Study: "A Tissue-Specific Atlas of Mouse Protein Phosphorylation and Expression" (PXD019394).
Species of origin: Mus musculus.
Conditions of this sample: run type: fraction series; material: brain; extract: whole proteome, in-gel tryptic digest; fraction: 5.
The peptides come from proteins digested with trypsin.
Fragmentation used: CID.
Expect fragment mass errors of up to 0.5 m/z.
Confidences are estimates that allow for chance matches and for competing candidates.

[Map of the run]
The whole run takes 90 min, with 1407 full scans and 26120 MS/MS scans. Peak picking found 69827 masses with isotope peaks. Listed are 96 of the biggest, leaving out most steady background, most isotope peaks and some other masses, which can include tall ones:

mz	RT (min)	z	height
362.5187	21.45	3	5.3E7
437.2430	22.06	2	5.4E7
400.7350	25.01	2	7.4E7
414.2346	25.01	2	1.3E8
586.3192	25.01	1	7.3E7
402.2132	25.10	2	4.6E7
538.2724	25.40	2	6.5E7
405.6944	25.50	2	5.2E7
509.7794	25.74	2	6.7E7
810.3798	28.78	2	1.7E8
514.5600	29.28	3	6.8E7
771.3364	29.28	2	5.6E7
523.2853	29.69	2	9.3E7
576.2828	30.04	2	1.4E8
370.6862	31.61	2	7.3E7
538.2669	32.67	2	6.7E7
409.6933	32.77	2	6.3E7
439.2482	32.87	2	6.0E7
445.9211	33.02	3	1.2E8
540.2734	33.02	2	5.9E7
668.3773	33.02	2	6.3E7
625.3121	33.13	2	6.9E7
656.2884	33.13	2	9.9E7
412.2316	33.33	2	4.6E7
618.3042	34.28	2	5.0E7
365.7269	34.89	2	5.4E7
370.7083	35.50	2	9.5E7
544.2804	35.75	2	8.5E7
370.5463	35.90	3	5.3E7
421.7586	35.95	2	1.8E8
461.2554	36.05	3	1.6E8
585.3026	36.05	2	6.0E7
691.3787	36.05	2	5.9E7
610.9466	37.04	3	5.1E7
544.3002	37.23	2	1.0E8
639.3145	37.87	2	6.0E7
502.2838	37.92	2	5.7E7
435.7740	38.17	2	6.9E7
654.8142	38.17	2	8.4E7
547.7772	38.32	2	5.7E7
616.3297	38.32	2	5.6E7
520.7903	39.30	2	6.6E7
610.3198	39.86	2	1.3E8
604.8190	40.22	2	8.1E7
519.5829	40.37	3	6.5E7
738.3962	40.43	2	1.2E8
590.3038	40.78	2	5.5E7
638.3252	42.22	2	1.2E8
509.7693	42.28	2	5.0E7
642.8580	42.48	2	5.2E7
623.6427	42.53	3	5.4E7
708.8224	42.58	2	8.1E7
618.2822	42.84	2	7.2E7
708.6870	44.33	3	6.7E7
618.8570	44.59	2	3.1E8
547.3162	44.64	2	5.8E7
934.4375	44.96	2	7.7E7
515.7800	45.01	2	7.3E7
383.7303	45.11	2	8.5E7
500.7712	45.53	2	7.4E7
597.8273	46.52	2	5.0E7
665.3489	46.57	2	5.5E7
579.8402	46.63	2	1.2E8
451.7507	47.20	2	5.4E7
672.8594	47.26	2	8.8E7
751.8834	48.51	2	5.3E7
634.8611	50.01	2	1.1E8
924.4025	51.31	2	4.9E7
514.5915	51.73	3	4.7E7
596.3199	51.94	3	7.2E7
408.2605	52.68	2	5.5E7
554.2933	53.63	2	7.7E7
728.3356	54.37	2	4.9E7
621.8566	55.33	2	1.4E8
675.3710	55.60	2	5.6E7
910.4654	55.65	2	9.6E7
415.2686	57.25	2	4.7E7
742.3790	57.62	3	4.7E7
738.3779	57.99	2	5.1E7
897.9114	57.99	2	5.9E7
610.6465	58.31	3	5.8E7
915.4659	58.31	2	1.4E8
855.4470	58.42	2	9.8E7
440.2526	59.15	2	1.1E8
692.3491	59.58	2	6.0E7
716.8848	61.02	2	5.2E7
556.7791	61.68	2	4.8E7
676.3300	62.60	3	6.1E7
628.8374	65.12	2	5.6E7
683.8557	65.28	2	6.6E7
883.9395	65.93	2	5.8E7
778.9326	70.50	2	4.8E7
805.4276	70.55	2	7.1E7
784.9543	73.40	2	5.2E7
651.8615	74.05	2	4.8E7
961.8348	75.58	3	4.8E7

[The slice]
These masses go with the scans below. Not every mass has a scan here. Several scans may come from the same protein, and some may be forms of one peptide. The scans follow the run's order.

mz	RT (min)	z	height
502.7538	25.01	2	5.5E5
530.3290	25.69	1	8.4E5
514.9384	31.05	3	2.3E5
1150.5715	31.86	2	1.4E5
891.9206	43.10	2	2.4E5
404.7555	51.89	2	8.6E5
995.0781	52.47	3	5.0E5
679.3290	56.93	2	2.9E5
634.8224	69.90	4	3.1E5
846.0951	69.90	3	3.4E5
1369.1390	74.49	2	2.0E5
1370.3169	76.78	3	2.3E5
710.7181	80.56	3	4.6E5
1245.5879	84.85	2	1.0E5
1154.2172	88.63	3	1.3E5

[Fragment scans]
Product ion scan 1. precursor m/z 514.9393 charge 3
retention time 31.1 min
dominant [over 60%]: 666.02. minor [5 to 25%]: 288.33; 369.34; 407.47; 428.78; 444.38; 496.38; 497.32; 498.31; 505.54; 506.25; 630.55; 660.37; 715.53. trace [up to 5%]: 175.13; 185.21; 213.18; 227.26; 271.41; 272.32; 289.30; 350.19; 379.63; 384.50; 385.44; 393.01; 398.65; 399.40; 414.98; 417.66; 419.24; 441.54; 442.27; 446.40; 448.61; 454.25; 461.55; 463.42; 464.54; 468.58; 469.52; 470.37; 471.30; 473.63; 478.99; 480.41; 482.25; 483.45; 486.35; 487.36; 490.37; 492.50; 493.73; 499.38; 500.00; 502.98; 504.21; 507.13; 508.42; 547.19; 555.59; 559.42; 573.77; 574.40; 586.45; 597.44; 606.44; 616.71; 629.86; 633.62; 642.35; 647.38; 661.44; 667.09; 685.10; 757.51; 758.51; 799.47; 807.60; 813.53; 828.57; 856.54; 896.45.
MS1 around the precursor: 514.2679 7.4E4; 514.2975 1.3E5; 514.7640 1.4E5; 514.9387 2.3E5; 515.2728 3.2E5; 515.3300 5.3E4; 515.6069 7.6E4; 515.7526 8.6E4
Match: LVALIHPHQDEDR
Match confidence: weak, 50%
Not ruled out: IVALIHPHQDEDR - weak, 50%
Leucine and isoleucine cannot be told apart here.
Marked peaks for the first candidate: 175.13: y1, 185.21: a2, 213.18: b2, 369.34: a4, 444.38: y11³⁺, 448.61: y7²⁺, 496.38: b9-H2O²⁺, 505.54: b9²⁺, 573.77: y9²⁺, 630.55: y10²⁺, 647.38: b6, 666.02: y11²⁺, 715.53: y12²⁺

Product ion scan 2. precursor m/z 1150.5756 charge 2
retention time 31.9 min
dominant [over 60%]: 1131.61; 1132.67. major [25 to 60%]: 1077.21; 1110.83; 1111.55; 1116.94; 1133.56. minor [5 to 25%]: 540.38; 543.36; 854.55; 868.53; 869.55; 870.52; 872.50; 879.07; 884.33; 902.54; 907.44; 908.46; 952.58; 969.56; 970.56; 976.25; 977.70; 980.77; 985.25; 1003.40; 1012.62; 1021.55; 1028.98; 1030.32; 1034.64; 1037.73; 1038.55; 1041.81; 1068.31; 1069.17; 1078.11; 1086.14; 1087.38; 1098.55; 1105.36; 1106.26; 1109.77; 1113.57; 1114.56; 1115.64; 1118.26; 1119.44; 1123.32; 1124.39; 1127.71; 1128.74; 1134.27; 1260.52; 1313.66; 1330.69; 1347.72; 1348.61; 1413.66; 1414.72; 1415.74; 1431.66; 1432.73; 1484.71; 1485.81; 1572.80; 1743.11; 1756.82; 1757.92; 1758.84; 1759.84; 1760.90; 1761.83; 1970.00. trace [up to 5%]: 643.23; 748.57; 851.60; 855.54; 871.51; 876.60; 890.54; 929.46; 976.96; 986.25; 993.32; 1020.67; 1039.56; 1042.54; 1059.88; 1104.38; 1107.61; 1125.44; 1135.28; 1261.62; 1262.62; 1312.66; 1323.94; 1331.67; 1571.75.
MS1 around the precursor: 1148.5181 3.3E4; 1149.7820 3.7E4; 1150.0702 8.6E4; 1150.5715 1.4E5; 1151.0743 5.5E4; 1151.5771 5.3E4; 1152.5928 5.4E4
Match: KPNTVSTSHSGSFTPNNPDLAK via the M+1 peak
Match confidence: very strong, 99%
Marked peaks: 540.38: b5, 543.36: y5, 868.53: y8, 869.55: y8 13C, 952.58: b9, 969.56: y9, 970.56: y9 13C, 985.25: b19²⁺, 1021.55: b10-H2O, 1037.73: y20²⁺, 1041.81: b20²⁺, 1077.21: b21²⁺ or y21-H2O²⁺, 1086.14: y21²⁺, 1098.55: y10-H2O, 1116.94: y10, 1260.52: y12, 1261.62: y12 13C, 1312.66: b13-H2O, 1313.66: b13-NH3, 1347.72: y13, 1348.61: y13 13C, 1413.66: b14-H2O, 1431.66: b14, 1432.73: b14 13C, 1484.71: y14, 1485.81: y14 13C, 1571.75: y15, 1572.80: y15 13C, 1756.82: b17, 1757.92: b17 13C, 1759.84: y17, 1760.90: y17 13C

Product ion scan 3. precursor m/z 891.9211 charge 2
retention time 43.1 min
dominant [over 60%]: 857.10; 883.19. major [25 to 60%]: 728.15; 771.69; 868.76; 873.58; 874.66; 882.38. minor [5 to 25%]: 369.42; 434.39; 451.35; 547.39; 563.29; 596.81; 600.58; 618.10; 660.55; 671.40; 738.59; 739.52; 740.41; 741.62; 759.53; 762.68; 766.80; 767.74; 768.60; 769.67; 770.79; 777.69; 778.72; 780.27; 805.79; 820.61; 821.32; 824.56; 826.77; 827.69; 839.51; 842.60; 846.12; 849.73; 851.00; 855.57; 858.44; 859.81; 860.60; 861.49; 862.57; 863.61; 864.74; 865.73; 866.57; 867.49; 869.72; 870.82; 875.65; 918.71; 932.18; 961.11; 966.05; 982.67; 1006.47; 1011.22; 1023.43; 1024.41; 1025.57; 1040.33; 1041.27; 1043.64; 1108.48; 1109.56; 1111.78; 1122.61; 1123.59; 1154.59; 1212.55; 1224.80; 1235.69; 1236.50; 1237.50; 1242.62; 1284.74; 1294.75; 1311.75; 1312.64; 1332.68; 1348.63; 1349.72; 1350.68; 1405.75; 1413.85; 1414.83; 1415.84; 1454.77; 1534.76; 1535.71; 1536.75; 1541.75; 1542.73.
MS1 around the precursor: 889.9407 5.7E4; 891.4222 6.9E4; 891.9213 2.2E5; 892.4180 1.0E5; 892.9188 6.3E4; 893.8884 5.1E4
Match: no peptide assigned

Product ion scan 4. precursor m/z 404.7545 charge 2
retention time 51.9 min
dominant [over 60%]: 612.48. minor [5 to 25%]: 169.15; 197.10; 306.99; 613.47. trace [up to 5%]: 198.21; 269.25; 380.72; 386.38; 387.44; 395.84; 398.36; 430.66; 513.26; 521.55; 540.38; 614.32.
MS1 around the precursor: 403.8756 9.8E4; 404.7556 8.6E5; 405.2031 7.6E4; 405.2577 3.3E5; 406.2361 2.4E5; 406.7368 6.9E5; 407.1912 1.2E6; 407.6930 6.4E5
Match: VPVLQPR
Match confidence: moderate, 65%
Not ruled out: none of these - very weak, 35%
Marked peaks: 169.15: a2, 197.10: b2, 306.99: y5²⁺, 612.48: y5, 613.47: y5 13C

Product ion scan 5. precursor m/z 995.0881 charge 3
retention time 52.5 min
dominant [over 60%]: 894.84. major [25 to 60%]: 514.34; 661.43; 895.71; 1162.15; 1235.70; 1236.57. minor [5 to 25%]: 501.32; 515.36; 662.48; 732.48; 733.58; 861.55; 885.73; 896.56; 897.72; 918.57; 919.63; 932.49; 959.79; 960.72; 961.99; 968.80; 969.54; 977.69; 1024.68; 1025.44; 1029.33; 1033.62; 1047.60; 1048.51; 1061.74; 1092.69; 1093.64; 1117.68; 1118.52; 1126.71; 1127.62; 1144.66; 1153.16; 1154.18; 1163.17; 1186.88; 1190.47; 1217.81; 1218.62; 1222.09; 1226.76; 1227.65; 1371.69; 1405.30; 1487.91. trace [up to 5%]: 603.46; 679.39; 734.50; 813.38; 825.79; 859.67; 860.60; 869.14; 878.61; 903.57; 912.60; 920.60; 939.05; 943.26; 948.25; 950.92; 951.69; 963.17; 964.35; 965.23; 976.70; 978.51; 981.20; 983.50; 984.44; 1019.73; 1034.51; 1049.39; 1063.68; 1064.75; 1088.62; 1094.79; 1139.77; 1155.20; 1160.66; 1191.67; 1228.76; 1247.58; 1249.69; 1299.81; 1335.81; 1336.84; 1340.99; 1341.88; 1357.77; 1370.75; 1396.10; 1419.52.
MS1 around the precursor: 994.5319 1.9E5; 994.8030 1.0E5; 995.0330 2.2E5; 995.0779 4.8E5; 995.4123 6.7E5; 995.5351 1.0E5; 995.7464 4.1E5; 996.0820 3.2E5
Match: ADDSREEEEENDDDSSLEGEAFPLER
Match confidence: strong, 90%
Marked peaks: 514.34: y4, 515.36: y4 13C, 661.43: y5, 662.48: y5 13C, 732.48: y6, 733.58: y6 13C, 861.55: y7, 894.84: y23³⁺, 897.72: y16²⁺, 918.57: y8, 919.63: y8 13C, 932.49: b8, 961.99: y17²⁺, 1024.68: b18-H2O²⁺, 1033.62: b18²⁺, 1047.60: y9, 1048.51: y9 13C, 1117.68: b20-H2O²⁺, 1126.71: b20²⁺, 1153.16: b21-H2O²⁺, 1160.66: y10, 1162.15: b21²⁺, 1190.47: b10, 1226.76: b22-H2O²⁺, 1235.70: b22²⁺, 1419.52: b12

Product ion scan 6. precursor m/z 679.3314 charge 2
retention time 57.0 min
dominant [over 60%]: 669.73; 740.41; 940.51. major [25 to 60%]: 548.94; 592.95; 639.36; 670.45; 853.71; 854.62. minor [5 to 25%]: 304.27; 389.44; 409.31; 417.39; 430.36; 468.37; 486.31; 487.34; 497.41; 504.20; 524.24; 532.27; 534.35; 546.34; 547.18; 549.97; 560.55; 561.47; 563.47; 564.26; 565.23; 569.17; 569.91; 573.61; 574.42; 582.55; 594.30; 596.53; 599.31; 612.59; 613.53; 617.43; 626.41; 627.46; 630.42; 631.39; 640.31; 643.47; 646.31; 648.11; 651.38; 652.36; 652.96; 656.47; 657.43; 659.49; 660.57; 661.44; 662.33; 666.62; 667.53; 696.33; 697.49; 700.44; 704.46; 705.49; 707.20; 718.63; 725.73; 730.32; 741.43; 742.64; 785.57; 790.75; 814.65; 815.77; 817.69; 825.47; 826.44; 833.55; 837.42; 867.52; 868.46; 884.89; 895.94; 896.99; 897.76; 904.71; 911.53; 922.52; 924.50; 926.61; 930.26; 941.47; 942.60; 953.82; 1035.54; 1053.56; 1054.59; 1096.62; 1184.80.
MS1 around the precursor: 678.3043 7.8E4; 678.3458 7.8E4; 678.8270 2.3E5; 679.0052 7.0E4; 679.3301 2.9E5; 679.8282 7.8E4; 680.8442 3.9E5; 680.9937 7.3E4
Match: TAMLSLTDDSFR via the M+1 peak
Match confidence: very strong, 99%
Marked peaks: 304.27: b3 or y2-H2O, 409.31: y3, 417.39: b4, 486.31: b5-H2O, 504.20: b5, 524.24: y4, 592.95: y10²⁺, 599.31: b6-H2O, 617.43: b6, 639.36: y5, 640.31: y5 13C, 669.73: parent-H2O²⁺, 700.44: b7-H2O, 740.41: y6, 741.43: y6 13C, 833.55: b8, 853.71: y7, 854.62: y7 13C, 922.52: y8-H2O, 940.51: y8, 941.47: y8 13C, 1053.56: y9, 1054.59: y9 13C

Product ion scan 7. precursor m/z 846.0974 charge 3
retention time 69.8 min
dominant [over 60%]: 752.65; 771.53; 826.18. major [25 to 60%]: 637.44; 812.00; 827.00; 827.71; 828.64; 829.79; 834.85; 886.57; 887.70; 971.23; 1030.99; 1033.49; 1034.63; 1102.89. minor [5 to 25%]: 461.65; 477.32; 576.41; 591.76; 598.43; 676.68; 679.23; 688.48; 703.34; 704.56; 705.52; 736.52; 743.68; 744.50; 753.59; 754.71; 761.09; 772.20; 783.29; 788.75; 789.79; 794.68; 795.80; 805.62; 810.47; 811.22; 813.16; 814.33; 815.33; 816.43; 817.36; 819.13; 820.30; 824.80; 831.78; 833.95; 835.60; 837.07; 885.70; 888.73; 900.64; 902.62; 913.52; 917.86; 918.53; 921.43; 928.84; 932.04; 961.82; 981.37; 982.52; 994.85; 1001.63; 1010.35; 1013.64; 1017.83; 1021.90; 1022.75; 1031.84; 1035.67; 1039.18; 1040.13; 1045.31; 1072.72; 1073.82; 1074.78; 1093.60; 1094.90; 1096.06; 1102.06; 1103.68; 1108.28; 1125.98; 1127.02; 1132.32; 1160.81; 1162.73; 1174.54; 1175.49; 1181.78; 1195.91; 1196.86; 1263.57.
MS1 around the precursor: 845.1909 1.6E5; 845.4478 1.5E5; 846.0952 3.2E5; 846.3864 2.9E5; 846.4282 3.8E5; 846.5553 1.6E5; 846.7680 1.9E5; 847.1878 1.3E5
Match: THHDVIPISC(+57.02)LTEFPNVVQMAK
Match confidence: very strong, 99%
Marked peaks: 477.32: y4, 576.41: y5, 637.44: b11²⁺, 703.34: b6, 752.65: b13²⁺, 771.53: y7-H2O, 826.18: b14²⁺, 886.57: y8, 887.70: y8 13C, 913.52: b8, 1033.49: y9, 1094.90: b19²⁺, 1162.73: y10, 1195.91: b21²⁺, 1263.57: y11

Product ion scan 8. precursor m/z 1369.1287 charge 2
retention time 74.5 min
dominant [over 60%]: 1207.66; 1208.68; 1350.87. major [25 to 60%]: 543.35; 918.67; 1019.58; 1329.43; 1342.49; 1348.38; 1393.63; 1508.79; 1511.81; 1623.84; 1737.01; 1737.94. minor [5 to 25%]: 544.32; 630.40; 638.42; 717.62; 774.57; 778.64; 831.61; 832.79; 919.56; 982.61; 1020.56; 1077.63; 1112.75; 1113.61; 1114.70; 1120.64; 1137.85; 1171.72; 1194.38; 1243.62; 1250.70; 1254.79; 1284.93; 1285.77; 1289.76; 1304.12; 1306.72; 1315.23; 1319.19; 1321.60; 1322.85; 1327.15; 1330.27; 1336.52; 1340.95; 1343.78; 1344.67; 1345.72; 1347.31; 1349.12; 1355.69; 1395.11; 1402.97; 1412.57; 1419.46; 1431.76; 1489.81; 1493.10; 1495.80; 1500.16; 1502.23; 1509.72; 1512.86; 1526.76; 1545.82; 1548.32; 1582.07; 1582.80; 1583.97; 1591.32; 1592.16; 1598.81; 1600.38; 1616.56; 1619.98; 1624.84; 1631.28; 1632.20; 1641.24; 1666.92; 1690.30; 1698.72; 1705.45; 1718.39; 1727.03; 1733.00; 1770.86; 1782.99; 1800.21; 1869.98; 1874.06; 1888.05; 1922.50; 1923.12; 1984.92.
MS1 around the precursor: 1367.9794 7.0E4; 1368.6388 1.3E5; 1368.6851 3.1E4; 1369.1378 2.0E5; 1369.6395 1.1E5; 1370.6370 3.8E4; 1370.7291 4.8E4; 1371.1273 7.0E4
Match: DSFLYSTWLDDSVSTTSGGSSPGLTR via the M+1 peak
Match confidence: very strong, 99%
Marked peaks: 543.35: y5, 544.32: y5 13C, 630.40: y6, 774.57: y8, 831.61: y9, 832.79: y9 13C, 918.67: y10, 919.56: y10 13C, 1019.58: y11, 1020.56: y11 13C, 1113.61: b9, 1114.70: b9 13C, 1120.64: y12, 1137.85: y22²⁺, 1194.38: y23²⁺, 1207.66: y13, 1208.68: y13 13C, 1306.72: y14, 1343.78: b11, 1344.67: b11 13C, 1393.63: y15, 1412.57: b12-H2O, 1508.79: y16, 1509.72: y16 13C, 1511.81: b13-H2O, 1512.86: b13-H2O 13C, 1598.81: b14-H2O, 1623.84: y17, 1624.84: y17 13C, 1737.01: y18, 1737.94: y18 13C, 1923.12: y19

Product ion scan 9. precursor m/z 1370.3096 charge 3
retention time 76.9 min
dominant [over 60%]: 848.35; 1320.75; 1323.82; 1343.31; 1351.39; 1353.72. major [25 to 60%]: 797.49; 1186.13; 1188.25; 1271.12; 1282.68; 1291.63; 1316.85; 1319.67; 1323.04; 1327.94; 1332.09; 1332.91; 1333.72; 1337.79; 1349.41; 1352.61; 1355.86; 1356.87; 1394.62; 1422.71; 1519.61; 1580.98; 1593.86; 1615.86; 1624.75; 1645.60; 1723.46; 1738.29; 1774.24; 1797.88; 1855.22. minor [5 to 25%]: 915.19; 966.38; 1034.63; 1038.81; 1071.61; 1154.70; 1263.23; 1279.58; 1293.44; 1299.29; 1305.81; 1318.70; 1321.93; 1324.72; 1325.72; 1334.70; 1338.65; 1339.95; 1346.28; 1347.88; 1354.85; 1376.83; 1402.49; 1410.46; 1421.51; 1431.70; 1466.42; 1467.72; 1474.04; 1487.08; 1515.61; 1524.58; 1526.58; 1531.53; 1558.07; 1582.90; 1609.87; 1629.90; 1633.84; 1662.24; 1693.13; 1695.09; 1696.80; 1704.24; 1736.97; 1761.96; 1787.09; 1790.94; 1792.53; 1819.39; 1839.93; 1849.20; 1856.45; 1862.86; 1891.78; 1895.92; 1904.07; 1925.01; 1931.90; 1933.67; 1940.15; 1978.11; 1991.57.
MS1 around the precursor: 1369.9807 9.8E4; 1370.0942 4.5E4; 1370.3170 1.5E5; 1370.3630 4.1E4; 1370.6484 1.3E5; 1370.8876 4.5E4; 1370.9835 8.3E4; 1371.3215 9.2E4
Match: VEAVDADC(+57.02)SPQFSQIC(+57.02)SYEILTPDVPFTVDKDGYIK via the M+2 peak
Match confidence: weak, 55%
Not ruled out: VEAVDADC(+57.02)SPQ(+0.98)FSQIC(+57.02)SYEILTPDVPFTVDKDGYIK via the M+1 peak - very weak, 30%; none of these - very weak, 15%
Either deamidation, or the instrument picked a heavier isotope.
Marked peaks for the first candidate: 797.49: y14²⁺, 1282.68: y11, 1319.67: b12, 1351.39: y23²⁺, 1394.62: y24²⁺, 1580.98: y27²⁺, 1593.86: y14, 1624.75: y28²⁺, 1704.24: y29²⁺, 1761.96: y30²⁺, 1855.22: y32²⁺, 1940.15: y34²⁺

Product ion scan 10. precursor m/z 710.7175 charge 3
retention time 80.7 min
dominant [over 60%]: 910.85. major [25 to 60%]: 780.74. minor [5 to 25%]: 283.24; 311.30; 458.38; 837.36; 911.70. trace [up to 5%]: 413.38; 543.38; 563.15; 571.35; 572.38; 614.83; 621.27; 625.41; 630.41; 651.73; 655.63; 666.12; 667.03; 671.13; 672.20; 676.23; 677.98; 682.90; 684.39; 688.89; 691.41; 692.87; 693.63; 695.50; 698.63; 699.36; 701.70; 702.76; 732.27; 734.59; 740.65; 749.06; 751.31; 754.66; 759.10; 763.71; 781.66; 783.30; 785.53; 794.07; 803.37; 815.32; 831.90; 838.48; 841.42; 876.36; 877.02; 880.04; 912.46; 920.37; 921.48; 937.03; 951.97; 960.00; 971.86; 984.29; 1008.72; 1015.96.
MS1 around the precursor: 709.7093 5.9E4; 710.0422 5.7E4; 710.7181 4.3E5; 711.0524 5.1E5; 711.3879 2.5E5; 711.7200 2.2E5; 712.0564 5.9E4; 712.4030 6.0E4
Match: YFFLPVIELTHDPVANVR
Match confidence: strong, 90%
Marked peaks: 283.24: a2, 311.30: b2, 458.38: b3, 543.38: a4, 780.74: y14²⁺, 837.36: y15²⁺, 910.85: y16²⁺, 984.29: y17²⁺

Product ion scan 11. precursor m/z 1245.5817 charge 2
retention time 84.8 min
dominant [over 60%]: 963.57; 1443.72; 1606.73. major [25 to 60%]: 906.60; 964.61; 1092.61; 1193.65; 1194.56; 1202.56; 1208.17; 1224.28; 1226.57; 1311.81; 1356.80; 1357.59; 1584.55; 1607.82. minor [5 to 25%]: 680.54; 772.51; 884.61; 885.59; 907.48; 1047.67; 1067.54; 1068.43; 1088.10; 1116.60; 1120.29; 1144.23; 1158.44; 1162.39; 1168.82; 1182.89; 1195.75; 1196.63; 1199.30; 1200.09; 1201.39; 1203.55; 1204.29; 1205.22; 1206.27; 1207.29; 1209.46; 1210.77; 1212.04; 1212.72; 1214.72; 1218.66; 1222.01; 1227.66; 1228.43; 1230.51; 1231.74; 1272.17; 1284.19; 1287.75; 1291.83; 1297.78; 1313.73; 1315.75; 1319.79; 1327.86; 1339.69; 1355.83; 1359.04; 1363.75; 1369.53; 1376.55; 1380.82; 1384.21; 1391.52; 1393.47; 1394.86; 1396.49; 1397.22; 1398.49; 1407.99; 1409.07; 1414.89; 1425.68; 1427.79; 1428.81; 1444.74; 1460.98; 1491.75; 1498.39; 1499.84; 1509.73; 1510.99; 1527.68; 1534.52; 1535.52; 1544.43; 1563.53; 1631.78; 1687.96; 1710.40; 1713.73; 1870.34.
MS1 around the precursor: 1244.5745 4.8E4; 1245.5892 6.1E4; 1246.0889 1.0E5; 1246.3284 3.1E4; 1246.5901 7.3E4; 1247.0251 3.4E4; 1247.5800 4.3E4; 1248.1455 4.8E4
Match: WAAELAELYSYTEGPEFLMNR
Match confidence: strong, 90%
Marked peaks: 680.54: y5, 884.61: b8, 885.59: b8 13C, 906.60: y7, 907.48: y7 13C, 963.57: y8, 964.61: y8 13C, 1047.67: b9, 1092.61: y9, 1116.60: b10-H2O, 1193.65: y10, 1194.56: y10 13C, 1297.78: b11, 1356.80: y11, 1380.82: b12-H2O, 1443.72: y12, 1444.74: y12 13C, 1509.73: b13-H2O, 1527.68: b13, 1606.73: y13, 1607.82: y13 13C

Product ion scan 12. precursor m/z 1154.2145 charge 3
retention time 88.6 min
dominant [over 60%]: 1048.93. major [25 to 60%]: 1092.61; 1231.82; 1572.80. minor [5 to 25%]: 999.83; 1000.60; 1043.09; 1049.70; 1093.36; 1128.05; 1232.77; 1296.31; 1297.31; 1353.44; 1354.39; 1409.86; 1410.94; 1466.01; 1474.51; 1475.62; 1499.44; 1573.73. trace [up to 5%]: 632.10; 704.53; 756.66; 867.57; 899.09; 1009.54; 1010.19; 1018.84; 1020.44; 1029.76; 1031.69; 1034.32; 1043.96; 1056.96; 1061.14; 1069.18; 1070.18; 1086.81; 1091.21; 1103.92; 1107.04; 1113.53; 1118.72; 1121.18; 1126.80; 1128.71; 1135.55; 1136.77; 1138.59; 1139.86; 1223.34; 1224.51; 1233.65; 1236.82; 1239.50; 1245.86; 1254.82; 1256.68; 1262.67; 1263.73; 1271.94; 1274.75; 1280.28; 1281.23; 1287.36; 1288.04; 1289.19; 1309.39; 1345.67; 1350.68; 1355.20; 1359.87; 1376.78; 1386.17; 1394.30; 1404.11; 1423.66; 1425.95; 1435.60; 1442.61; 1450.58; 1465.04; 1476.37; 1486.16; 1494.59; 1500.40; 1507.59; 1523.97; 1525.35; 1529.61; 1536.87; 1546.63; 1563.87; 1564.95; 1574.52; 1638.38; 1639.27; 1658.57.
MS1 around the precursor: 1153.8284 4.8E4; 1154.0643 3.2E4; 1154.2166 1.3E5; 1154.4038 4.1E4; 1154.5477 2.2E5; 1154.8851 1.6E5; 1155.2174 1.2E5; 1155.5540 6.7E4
Match: VSMPVELNEPLNTLQHLC(+57.02)EEMEYSELLDK
Match confidence: very strong, 99%
Marked peaks: 867.57: y7, 1048.93: y26³⁺, 1092.61: y27³⁺, 1231.82: y20²⁺, 1256.68: y10, 1296.31: y21²⁺, 1353.44: y22²⁺, 1409.86: y23²⁺, 1474.51: y24²⁺, 1523.97: y25²⁺

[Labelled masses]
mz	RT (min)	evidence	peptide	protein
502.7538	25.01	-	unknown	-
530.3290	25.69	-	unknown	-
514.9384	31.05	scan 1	LVALIHPHQDEDR (I or L uncertain)	Ppp6r2
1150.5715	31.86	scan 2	KPNTVSTSHSGSFTPNNPDLAK via the M+1 peak	Rap1gap
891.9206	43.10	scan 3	unknown	-
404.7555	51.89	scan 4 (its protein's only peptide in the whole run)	VPVLQPR (uncertain)	E4f1 (or a close relative), if the peptide is right (rests on one peptide)
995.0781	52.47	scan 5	ADDSREEEEENDDDSSLEGEAFPLER	Strip1
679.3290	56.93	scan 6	TAMLSLTDDSFR via the M+1 peak	Ppp4r4
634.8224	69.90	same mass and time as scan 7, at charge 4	THHDVIPISC(+57.02)LTEFPNVVQMAK	Rap1gap
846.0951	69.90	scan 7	THHDVIPISC(+57.02)LTEFPNVVQMAK	Rap1gap
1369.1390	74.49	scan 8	DSFLYSTWLDDSVSTTSGGSSPGLTR via the M+1 peak	Rap1gap
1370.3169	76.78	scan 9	VEAVDADC(+57.02)SPQFSQIC(+57.02)SYEILTPDVPFTVDKDGYIK via the M+2 peak (uncertain)	Clstn1
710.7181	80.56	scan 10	YFFLPVIELTHDPVANVR	Ppp4r4
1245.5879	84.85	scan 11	WAAELAELYSYTEGPEFLMNR	Strip1
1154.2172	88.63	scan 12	VSMPVELNEPLNTLQHLC(+57.02)EEMEYSELLDK	Osbpl6

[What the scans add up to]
- Scans 2, 7 and 8: 3 peptides of Rap1 GTPase-activating protein 1 (Rap1gap, A2ALS5). These scans cover residues 137-158, 451-472 and 605-630 of its 663 residues.
- Scans 5 and 11: 2 peptides of Striatin-interacting protein 1 (Strip1, Q8C079). These scans cover residues 78-98 and 375-400 of its 837 residues.
- Scans 6 and 10: 2 peptides of Serine/threonine-protein phosphatase 4 regulatory subunit 4 (Ppp4r4, Q8C0Y0). These scans cover residues 607-624 and 812-823 of its 875 residues.